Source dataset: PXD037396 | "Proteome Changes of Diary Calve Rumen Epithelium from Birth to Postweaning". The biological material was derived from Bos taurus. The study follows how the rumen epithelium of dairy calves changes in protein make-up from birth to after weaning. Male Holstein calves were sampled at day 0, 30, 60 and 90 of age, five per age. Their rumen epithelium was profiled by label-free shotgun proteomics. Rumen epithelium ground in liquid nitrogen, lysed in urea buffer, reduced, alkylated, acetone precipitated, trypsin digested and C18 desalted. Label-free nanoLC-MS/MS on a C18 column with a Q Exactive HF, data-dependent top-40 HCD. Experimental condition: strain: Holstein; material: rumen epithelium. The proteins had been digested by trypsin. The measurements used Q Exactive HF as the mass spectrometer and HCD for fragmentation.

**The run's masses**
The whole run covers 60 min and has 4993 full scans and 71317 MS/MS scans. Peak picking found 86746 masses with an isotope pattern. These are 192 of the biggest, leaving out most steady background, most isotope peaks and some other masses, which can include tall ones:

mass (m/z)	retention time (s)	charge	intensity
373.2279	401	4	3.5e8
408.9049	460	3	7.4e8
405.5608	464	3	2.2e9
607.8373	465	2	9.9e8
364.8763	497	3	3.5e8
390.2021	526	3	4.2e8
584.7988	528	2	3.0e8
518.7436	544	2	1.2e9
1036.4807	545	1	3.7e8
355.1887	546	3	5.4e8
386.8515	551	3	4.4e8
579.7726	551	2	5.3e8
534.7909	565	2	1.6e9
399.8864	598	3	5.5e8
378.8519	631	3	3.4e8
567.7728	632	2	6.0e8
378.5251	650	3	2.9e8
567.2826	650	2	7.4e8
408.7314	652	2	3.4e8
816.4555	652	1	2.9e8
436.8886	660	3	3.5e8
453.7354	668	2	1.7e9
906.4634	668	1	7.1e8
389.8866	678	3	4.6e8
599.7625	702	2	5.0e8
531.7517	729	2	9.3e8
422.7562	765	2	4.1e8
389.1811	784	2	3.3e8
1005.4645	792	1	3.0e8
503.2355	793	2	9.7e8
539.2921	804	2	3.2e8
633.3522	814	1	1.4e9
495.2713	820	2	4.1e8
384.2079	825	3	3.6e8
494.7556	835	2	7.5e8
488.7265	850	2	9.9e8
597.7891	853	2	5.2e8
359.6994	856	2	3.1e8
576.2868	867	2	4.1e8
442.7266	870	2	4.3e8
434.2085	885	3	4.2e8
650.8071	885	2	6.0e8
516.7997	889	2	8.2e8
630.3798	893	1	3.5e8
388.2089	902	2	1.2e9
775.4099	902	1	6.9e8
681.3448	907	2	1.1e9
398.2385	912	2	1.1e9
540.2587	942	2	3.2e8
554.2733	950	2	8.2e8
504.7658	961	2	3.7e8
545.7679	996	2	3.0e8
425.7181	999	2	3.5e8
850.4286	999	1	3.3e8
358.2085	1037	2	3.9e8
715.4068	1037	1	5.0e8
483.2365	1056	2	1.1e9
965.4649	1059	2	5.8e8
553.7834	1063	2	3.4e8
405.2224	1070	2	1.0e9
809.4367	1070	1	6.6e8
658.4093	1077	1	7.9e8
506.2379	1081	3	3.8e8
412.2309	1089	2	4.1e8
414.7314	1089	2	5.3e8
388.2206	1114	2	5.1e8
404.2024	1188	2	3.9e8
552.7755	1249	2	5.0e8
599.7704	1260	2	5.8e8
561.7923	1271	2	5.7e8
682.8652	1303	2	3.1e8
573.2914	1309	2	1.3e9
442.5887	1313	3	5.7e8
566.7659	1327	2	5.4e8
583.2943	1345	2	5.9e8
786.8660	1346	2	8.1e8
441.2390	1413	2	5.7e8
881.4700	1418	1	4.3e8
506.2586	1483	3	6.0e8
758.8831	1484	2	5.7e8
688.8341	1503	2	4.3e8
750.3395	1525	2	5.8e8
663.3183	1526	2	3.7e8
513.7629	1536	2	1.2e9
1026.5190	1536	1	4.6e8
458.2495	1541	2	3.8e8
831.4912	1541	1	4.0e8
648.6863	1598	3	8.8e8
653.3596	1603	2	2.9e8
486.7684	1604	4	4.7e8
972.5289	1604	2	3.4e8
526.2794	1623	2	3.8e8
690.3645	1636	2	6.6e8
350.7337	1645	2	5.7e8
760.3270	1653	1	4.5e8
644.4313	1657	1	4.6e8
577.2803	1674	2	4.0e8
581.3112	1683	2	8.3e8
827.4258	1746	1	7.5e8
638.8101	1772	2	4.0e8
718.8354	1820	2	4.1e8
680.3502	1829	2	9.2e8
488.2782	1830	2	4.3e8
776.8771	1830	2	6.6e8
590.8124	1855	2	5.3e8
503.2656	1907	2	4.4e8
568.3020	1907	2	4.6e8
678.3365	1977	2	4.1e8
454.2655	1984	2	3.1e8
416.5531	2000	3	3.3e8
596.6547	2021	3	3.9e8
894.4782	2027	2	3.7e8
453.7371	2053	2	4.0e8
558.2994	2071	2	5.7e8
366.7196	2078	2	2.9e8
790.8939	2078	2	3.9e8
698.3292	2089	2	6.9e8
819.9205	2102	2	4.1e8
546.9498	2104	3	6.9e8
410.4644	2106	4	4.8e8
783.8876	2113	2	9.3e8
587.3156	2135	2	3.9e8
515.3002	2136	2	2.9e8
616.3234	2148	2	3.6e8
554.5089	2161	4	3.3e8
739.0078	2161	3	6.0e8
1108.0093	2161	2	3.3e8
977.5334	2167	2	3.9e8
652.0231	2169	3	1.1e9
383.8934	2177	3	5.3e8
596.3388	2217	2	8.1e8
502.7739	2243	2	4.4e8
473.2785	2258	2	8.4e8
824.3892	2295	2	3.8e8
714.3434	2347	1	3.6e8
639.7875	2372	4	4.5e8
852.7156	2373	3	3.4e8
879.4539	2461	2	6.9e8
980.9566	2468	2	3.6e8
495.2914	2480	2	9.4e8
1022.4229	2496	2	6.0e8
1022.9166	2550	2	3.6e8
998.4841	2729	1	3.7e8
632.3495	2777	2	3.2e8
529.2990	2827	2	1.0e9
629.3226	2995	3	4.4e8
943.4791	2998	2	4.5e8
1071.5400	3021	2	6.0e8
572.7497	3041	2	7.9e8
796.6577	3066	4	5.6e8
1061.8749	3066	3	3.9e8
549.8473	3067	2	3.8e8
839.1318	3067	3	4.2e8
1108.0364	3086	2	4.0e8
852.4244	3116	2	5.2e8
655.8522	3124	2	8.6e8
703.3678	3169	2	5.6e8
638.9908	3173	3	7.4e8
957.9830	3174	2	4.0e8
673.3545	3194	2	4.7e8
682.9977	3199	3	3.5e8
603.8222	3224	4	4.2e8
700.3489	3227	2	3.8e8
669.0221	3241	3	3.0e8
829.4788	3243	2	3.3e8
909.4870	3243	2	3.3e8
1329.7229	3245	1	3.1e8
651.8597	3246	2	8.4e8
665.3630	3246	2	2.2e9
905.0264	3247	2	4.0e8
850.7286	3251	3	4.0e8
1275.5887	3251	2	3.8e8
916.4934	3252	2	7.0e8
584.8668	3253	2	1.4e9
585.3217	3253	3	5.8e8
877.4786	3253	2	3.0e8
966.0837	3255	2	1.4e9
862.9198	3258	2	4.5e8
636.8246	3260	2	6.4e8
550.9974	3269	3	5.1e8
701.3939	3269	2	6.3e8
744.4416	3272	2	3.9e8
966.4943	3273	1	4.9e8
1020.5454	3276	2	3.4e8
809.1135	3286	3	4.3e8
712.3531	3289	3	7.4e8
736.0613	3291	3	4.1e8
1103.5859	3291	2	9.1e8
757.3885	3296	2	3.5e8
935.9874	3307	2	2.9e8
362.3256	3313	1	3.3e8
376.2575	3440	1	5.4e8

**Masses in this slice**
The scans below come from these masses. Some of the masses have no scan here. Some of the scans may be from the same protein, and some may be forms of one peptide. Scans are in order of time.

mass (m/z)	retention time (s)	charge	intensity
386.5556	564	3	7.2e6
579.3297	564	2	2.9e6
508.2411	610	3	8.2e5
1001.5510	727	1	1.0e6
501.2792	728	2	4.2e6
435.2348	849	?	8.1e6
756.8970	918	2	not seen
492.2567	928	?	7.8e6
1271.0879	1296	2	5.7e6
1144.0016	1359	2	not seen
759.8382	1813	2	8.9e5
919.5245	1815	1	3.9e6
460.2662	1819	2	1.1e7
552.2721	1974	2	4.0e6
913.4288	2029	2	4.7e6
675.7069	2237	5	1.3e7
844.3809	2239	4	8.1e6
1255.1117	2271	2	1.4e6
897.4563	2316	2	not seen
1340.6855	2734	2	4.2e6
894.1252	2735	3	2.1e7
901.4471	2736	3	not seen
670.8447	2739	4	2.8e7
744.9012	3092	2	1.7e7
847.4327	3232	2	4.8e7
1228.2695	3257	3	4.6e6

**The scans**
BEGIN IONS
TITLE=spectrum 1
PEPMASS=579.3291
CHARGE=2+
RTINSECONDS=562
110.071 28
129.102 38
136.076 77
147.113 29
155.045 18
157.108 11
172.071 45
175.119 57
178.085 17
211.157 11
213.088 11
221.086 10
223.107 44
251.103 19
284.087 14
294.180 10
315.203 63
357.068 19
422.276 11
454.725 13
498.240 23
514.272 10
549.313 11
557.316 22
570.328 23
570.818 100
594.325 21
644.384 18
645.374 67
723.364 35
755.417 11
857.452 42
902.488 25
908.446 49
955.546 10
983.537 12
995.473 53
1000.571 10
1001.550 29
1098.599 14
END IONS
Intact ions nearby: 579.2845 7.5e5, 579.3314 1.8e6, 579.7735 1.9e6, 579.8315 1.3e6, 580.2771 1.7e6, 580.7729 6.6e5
Peaks accounted for: y1 at 175.119, y4 at 514.272, y6 at 755.417, y7 at 902.488, y8 at 1001.550, b5 at 644.384, b8 at 983.537, y1-H2O at 157.108, a8 at 955.546, precursor-H2O++ at 570.328, precursor-NH3++ at 570.818, immonium H at 110.071
Top hit: RVFLQHTTR
Chance of being right: 0.99
Source protein: Endoplasmic reticulum metallopeptidase 1 (ERMP1, F1MI95)

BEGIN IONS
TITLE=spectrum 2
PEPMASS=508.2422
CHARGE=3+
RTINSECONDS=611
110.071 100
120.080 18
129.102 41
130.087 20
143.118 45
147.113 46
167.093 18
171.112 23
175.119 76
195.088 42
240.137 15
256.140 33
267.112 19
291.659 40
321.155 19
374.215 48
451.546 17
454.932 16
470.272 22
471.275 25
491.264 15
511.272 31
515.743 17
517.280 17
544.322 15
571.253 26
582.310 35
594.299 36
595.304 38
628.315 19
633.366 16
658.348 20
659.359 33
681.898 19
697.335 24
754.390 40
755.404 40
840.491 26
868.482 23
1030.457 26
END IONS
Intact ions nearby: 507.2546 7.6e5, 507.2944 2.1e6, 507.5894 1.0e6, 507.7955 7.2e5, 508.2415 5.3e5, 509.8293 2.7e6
Peaks accounted for: y1 at 175.119, y3 at 374.215, y4 at 511.272, y4++ at 256.140, y5 at 582.310, y5++ at 291.659, y6 at 697.335, y9 at 1030.457, y9++ at 515.743, b2 at 171.112, y10-NH3++ at 571.253, a2 at 143.118, internal GH-CO at 167.093, internal GH at 195.088, immonium H at 110.071, immonium F at 120.080
Top hit: AVGHQGEFDAHQAR
Chance of being right: 0.99
Source protein: Endoplasmic reticulum metallopeptidase 1 (ERMP1, F1MI95)

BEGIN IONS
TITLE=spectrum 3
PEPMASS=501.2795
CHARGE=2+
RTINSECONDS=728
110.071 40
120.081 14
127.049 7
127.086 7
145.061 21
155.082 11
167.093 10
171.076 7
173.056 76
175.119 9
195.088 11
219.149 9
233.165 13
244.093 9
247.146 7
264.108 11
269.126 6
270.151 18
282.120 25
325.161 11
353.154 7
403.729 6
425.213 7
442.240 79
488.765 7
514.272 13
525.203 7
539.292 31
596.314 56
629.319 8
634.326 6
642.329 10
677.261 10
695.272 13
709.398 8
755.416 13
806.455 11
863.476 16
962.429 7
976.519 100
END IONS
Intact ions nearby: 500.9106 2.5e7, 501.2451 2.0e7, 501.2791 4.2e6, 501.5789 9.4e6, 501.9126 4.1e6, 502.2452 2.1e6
Against scan 1, the neutral mass is about 156.10 Da lighter. The peaks in common include that scan's y1, y4 and y6.
Peaks accounted for: y1 at 175.119, y4 at 514.272, y5 at 642.329, y6 at 755.416, b2 at 247.146, a2 at 219.149, immonium H at 110.071, immonium F at 120.081
Top hit: VFLQHTTR
Chance of being right: 0.99
Source protein: Endoplasmic reticulum metallopeptidase 1 (ERMP1, F1MI95)

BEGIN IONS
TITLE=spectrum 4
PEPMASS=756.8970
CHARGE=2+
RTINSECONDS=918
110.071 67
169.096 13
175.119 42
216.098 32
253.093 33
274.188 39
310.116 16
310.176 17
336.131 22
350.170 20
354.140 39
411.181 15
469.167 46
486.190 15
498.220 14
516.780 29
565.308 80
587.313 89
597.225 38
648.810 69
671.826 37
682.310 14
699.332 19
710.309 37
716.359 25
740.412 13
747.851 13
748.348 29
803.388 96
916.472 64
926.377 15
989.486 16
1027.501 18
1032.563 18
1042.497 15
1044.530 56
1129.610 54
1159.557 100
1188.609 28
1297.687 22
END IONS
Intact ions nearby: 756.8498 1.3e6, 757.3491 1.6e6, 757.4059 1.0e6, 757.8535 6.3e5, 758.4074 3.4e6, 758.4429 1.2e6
Peaks accounted for: y1 at 175.119, y10 at 1032.563, y10++ at 516.780, y11 at 1129.610, y11++ at 565.308, y13 at 1297.687, b2 at 216.098, immonium H at 110.071
Top hit: SQPAPPPLTHASGPR
Chance of being right: 0.90
Source protein: Epidermal growth factor receptor kinase substrate 8-like protein 2 (EPS8L2, G5E5T1)
Apparently also in the isolation window: DTHDQLSEPSEVR, 2+, precursor 756.85. Ions: y2 at 274.188, b3 at 354.140, b4 at 469.167, y5 at 587.313, b5 at 597.225, b6 at 710.309, y6 at 716.359, y7 at 803.388, y8 at 916.472, y9 at 1044.530, y10 at 1159.557

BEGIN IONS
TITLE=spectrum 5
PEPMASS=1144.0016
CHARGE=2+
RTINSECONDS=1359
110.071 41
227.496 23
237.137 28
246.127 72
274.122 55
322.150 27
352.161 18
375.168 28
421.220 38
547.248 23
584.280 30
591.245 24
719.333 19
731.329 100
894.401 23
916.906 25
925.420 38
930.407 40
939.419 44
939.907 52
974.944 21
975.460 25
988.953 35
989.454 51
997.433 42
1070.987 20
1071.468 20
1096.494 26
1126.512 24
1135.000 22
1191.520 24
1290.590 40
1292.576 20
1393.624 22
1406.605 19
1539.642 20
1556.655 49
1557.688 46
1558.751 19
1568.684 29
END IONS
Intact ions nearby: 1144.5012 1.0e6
Peaks accounted for: y4 at 547.248, y6 at 731.329, y7 at 894.401, y9 at 1096.494, y11 at 1290.590, y13 at 1568.684, b2 at 274.122, b3 at 375.168, b5 at 591.245, b6 at 719.333, b8 at 997.433, b10 at 1191.520, b11 at 1292.576, b12 at 1393.624, b13 at 1556.655, b16++ at 939.419, b17++ at 988.953, b13-NH3 at 1539.642, b16-H2O++ at 930.407, a2 at 246.127, precursor-H2O++ at 1135.000, internal HV at 237.137, internal PSH at 322.150, internal PSHV at 421.220, internal PSHVY at 584.280, immonium H at 110.071, b17++ M+1 at 989.454
Top hit: C[+57.0215]LTTDKYDGHTTYPSHVYE
Chance of being right: 0.99
Source protein: Flavin reductase (NADPH) (BLVRB, P52556)

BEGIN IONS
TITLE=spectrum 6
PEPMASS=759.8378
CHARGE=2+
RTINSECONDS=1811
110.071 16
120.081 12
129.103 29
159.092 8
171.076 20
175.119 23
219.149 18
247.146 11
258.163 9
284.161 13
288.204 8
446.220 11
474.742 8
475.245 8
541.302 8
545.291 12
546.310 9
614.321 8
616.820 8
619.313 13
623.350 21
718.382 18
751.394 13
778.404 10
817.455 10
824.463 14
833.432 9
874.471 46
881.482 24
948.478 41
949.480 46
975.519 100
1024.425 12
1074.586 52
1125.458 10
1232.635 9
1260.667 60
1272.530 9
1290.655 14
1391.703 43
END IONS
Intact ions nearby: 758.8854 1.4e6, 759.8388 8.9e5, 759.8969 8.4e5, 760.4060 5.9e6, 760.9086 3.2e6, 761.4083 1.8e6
Peaks accounted for: y9 at 1024.425, y10 at 1125.458, y11 at 1272.530, b2 at 247.146, y1-H2O at 129.103, a2 at 219.149, immonium F at 120.081
Top hit: VFFTC[+57.0215]NAC[+57.0215]GESVK
Chance of being right: 0.90
Source protein: Cell growth-regulating nucleolar protein (LYAR, A0AAA9RX06)

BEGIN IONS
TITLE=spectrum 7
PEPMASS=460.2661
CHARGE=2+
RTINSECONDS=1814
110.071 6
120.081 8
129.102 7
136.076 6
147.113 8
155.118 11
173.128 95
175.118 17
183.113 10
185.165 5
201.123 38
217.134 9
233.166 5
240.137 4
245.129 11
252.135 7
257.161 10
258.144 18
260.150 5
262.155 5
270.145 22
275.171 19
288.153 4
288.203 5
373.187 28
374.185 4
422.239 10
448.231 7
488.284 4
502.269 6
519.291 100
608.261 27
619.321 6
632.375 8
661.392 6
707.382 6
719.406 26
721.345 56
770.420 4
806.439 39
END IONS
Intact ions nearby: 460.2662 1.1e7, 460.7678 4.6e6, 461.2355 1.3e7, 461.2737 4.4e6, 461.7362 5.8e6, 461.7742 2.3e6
Peaks accounted for: y1 at 147.113, y2 at 275.171, y3 at 422.239, y4 at 519.291, y4++ at 260.150, y5 at 632.375, y6 at 719.406, y7 at 806.439, b2 at 201.123, b3 at 288.153, y1-H2O at 129.102, y2-H2O at 257.161, y2-NH3 at 258.144, y4-NH3 at 502.269, b2-H2O at 183.113, b3-H2O at 270.145, a2 at 173.128, internal PF-CO at 217.134, internal PF at 245.129, internal PFQ at 373.187, immonium F at 120.081
Top hit: LSSLPFQK
Chance of being right: 0.99
Source protein: Nuclear transport factor 2 (NUTF2, Q32KP9)

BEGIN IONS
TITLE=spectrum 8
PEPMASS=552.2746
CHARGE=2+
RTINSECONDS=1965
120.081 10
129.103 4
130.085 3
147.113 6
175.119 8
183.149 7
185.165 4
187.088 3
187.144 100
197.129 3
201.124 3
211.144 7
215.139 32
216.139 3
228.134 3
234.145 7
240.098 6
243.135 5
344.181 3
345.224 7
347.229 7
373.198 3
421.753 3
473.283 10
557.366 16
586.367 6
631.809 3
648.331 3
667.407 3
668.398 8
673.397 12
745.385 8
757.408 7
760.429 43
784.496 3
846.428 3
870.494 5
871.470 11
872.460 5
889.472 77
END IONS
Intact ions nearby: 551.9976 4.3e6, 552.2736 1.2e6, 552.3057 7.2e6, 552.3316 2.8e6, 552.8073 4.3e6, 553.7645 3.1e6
Peaks accounted for: y1 at 147.113, y3 at 347.229, y5 at 648.331, y6 at 745.385, y6++ at 373.198, y7 at 846.428, y1-H2O at 129.103, y1-NH3 at 130.085, b2-H2O at 240.098
Top hit: EQTPWDSIK
Chance of being right: 0.90
Source protein: Endoplasmic reticulum metallopeptidase 1 (ERMP1, F1MI95)
Apparently also in the isolation window: KKELEEIVQPIISK, 3+, precursor 552.00. Ions: y2 at 234.145, y5 at 557.366, b6 at 757.408, y7 at 784.496, b7 at 870.494

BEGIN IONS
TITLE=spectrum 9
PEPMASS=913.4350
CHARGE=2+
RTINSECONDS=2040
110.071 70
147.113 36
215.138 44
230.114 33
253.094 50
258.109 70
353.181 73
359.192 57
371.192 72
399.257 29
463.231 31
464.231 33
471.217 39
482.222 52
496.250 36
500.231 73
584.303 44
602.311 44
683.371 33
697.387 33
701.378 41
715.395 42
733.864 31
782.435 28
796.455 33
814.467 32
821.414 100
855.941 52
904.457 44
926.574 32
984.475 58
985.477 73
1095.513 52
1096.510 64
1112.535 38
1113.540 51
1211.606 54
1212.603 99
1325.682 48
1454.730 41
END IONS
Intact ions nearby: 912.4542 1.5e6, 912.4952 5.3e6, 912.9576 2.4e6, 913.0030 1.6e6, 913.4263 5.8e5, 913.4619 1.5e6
Peaks accounted for: y1 at 147.113, y4 at 464.231, b2 at 253.094, immonium H at 110.071
Top hit: HDLGHFMLHC[+57.0215]LTTDK picked at isotope +1
Chance of being right: 0.35
Alternative assignments: VSPSEGSGPLTFM[+15.9949]GSQTK (0.10)
Source protein: Flavin reductase (NADPH) (BLVRB, P52556), if the peptide is right

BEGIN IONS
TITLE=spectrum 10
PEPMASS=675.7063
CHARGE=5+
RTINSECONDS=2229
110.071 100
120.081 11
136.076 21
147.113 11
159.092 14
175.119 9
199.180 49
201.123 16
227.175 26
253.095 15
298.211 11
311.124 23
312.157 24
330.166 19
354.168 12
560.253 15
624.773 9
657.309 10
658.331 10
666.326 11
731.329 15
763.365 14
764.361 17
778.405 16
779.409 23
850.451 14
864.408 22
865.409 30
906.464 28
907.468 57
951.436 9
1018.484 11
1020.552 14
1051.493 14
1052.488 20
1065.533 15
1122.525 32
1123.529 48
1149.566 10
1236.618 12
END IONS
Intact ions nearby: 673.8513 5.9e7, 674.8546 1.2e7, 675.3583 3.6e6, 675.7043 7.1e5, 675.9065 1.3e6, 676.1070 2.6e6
Peaks accounted for: y2 at 311.124, y6 at 731.329, b2 at 253.095, b5 at 560.253, b6++ at 354.168, b8 at 951.436, b10++ at 624.773, b16+++ at 657.309, immonium H at 110.071, immonium F at 120.081, immonium Y at 136.076
Top hit: HDLGHFMLHC[+57.0215]LTTDKYDGHTTYPSHVYE
Chance of being right: 0.90
Source protein: Flavin reductase (NADPH) (BLVRB, P52556)

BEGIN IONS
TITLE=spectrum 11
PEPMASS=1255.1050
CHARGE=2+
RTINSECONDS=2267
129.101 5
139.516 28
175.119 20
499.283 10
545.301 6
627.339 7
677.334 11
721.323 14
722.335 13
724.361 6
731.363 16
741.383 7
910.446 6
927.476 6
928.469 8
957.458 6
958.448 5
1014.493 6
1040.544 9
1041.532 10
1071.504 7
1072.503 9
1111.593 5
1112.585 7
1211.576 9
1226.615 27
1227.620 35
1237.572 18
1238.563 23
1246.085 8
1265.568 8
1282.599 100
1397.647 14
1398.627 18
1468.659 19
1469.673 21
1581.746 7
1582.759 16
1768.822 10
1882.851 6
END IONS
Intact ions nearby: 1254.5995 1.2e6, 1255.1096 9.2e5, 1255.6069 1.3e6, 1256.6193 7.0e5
Peaks accounted for: y1 at 175.119, y4 at 545.301, y6 at 731.363, y8 at 957.458, y9 at 1014.493, y10 at 1071.504, y12 at 1282.599, y13 at 1397.647, y14 at 1468.659, y15 at 1581.746, b5 at 499.283, b6 at 627.339, b7 at 741.383, b8 at 927.476, b9 at 1040.544, b10 at 1111.593, b11 at 1226.615, y12-NH3 at 1265.568, b7-NH3 at 724.361, b8-NH3 at 910.446, precursor-NH3++ at 1246.085, y10 M+1 at 1072.503, b11 M+1 at 1227.620, y14 M+1 at 1469.673, y15 M+1 at 1582.759
Top hit: KIDAAQNWLADPNGGPEGEEQIR picked at isotope +1
Chance of being right: 0.90
Source protein: Vinculin (VCL, A0ABI0NNT6)

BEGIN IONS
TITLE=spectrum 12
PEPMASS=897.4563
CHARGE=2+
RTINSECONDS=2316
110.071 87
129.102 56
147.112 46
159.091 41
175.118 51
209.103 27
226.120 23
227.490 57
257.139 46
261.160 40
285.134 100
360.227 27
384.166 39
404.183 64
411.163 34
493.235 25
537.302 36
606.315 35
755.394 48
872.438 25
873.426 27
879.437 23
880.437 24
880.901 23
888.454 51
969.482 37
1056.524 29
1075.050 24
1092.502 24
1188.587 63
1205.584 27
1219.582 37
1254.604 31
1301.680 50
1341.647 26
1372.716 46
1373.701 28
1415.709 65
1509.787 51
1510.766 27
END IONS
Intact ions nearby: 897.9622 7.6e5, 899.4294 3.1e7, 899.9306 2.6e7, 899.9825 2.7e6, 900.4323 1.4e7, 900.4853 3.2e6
Peaks accounted for: y1 at 147.112, y11 at 1188.587, y12 at 1301.680, y13 at 1372.716, y14 at 1509.787, y14++ at 755.394, b2 at 285.134, b4 at 493.235, b5 at 606.315, b10 at 1092.502, b11 at 1205.584, y1-H2O at 129.102, b3-H2O at 404.183, a2 at 257.139, precursor-H2O++ at 888.454, internal HA at 209.103, immonium H at 110.071, immonium W at 159.091
Top hit: HFHALGGWGELQNSIK
Chance of being right: 0.90
Source protein: Leukotriene A-4 hydrolase (LTA4H, Q3SZH7)

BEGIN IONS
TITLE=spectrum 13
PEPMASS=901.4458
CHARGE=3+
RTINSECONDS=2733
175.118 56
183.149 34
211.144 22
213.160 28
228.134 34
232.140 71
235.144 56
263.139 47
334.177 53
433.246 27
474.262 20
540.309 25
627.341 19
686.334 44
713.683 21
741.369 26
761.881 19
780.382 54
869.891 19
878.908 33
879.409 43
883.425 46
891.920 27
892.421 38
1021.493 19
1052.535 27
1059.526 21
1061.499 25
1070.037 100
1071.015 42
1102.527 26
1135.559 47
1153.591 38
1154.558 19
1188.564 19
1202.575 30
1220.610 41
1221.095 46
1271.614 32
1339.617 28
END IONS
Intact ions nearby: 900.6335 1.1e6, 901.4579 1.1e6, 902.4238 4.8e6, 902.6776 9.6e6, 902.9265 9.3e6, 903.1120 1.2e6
Peaks accounted for: y1 at 175.118, y2 at 232.140, y10 at 1052.535, y11 at 1153.591, y19++ at 1021.493, y20++ at 1070.037, y21++ at 1135.559, y23++ at 1220.610, b2 at 263.139, b3 at 334.177, b4 at 433.246, b11 at 1202.575, b12 at 1339.617, a2 at 235.144, internal PL-CO at 183.149, internal PL at 211.144
Top hit: YVAVMPPHIGDHPLTGAYTVTLDGR and a sodium ion in place of a proton (+21.982 Da), position not fixed by the fragments
Chance of being right: 0.40
Source protein: Flavin reductase (NADPH) (BLVRB, P52556), if the peptide is right

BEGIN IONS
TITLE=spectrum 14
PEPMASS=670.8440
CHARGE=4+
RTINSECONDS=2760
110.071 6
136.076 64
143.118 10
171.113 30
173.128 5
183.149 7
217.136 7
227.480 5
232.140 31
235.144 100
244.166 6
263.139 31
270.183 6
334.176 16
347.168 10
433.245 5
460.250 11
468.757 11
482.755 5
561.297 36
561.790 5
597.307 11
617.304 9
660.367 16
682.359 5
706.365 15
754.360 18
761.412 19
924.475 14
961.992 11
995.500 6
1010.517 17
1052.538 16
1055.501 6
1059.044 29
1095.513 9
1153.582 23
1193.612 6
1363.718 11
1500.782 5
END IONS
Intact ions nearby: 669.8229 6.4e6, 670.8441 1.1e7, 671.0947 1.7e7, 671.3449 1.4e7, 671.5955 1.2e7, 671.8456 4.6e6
Peaks accounted for: y2 at 232.140, y3 at 347.168, y4 at 460.250, y5 at 561.297, y6 at 660.367, y7 at 761.412, y8 at 924.475, y10 at 1052.538, y11 at 1153.582, y13 at 1363.718, y13++ at 682.359, y14 at 1500.782, y18++ at 961.992, y19++ at 1010.517, y20++ at 1059.044, y20+++ at 706.365, b2 at 263.139, b3 at 334.176, b4 at 433.245, a2 at 235.144, internal VA-CO at 143.118, internal VA at 171.113, internal VAV at 270.183, internal PPHIGD at 617.304, immonium H at 110.071, immonium Y at 136.076
Top hit: YVAVMPPHIGDHPLTGAYTVTLDGR
Chance of being right: 0.99
Source protein: Flavin reductase (NADPH) (BLVRB, P52556)

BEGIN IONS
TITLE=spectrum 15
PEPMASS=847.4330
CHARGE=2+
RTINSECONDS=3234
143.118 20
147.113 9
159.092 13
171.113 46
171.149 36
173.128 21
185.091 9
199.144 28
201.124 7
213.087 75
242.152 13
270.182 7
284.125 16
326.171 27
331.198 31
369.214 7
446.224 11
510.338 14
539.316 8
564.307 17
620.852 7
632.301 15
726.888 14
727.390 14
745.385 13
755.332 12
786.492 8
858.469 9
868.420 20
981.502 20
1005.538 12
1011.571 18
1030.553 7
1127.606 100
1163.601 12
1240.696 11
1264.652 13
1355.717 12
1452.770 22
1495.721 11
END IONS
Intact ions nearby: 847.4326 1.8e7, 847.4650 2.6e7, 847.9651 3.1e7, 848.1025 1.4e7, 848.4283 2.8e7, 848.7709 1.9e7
Peaks accounted for: y1 at 147.113, y3 at 331.198, y4 at 446.224, y5 at 632.301, y6 at 745.385, y7 at 858.469, y8 at 1005.538, y10 at 1163.601, y11 at 1264.652, y13 at 1495.721, b2 at 199.144, b3 at 270.182, a2 at 171.149, immonium W at 159.092
Top hit: VVAC[+57.0215]TSAFLLWDPSK
Chance of being right: 0.99
Source protein: Flavin reductase (NADPH) (BLVRB, P52556)

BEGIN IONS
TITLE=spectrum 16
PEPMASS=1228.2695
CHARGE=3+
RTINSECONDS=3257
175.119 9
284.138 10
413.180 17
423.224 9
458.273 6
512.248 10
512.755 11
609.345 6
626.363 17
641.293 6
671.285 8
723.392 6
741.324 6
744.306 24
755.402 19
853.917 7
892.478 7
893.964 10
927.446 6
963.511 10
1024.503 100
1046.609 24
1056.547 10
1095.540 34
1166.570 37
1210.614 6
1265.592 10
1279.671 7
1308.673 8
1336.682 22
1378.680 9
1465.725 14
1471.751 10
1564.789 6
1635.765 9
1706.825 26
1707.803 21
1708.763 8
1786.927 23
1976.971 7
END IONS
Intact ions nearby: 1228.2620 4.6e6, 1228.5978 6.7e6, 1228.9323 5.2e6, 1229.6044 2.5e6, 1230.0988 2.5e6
Peaks accounted for: y1 at 175.119, y4 at 458.273, y6 at 626.363, y7 at 755.402, y9 at 927.446, y10 at 1024.503, y10++ at 512.755, y11 at 1095.540, y12 at 1166.570, y13 at 1279.671, y14 at 1336.682, y15 at 1465.725, y16 at 1564.789, y19 at 1976.971, b6 at 744.306, b11 at 1265.592, b12 at 1378.680, b14 at 1635.765, b15 at 1706.825, b15++ at 853.917, internal PW at 284.138, internal WEP at 413.180, internal PPLD at 423.224, internal PWEV at 512.248, internal PWEVE at 641.293
Top hit: FHSGWEPPLDVLQEAPWEVEGLAAPGDEPAPVSR
Chance of being right: 0.99
Source protein: Epidermal growth factor receptor kinase substrate 8-like protein 2 (EPS8L2, G5E5T1)

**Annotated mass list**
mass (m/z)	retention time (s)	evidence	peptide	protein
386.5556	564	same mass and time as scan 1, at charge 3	RVFLQHTTR	ERMP1
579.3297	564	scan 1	RVFLQHTTR	ERMP1
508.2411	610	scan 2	AVGHQGEFDAHQAR	ERMP1
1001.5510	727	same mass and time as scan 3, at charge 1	VFLQHTTR	ERMP1
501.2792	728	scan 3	VFLQHTTR	ERMP1
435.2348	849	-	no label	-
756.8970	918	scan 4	SQPAPPPLTHASGPR	EPS8L2
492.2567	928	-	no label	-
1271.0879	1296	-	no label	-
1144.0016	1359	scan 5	C[+57.0215]LTTDKYDGHTTYPSHVYE	BLVRB
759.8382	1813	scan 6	VFFTC[+57.0215]NAC[+57.0215]GESVK	LYAR
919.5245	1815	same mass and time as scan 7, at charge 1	LSSLPFQK	NUTF2
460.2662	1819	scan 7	LSSLPFQK	NUTF2
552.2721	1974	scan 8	EQTPWDSIK	ERMP1
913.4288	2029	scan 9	HDLGHFMLHC[+57.0215]LTTDK picked at isotope +1 (only a guess)	BLVRB, if the peptide is right
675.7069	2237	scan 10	HDLGHFMLHC[+57.0215]LTTDKYDGHTTYPSHVYE	BLVRB
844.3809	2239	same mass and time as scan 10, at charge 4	HDLGHFMLHC[+57.0215]LTTDKYDGHTTYPSHVYE	BLVRB
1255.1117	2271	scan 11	KIDAAQNWLADPNGGPEGEEQIR picked at isotope +1	VCL
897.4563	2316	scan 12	HFHALGGWGELQNSIK	LTA4H
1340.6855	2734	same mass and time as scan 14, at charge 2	YVAVMPPHIGDHPLTGAYTVTLDGR	BLVRB
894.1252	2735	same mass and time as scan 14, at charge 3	YVAVMPPHIGDHPLTGAYTVTLDGR	BLVRB
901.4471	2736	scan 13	YVAVMPPHIGDHPLTGAYTVTLDGR and a sodium ion in place of a proton (+21.982 Da), position not fixed by the fragments (only a guess)	BLVRB, if the peptide is right
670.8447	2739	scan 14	YVAVMPPHIGDHPLTGAYTVTLDGR	BLVRB
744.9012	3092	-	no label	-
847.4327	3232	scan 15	VVAC[+57.0215]TSAFLLWDPSK	BLVRB
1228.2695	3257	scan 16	FHSGWEPPLDVLQEAPWEVEGLAAPGDEPAPVSR	EPS8L2

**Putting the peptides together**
- Scans 1, 2, 3 and 8: 4 peptides of Endoplasmic reticulum metallopeptidase 1 (ERMP1, F1MI95). These scans cover residues 104-117, 689-697 and 785-793 of its 908 residues.
- Scans 4 and 16: 2 peptides of Epidermal growth factor receptor kinase substrate 8-like protein 2 (EPS8L2, G5E5T1). These scans cover residues 558-591 and 752-766 of its 851 residues.
- Scans 5, 10, 14 and 15: 4 peptides of Flavin reductase (NADPH) (BLVRB, P52556). These scans cover residues 106-120, 146-170 and 179-206 of its 206 residues. Scans 9 and 13 may belong here too.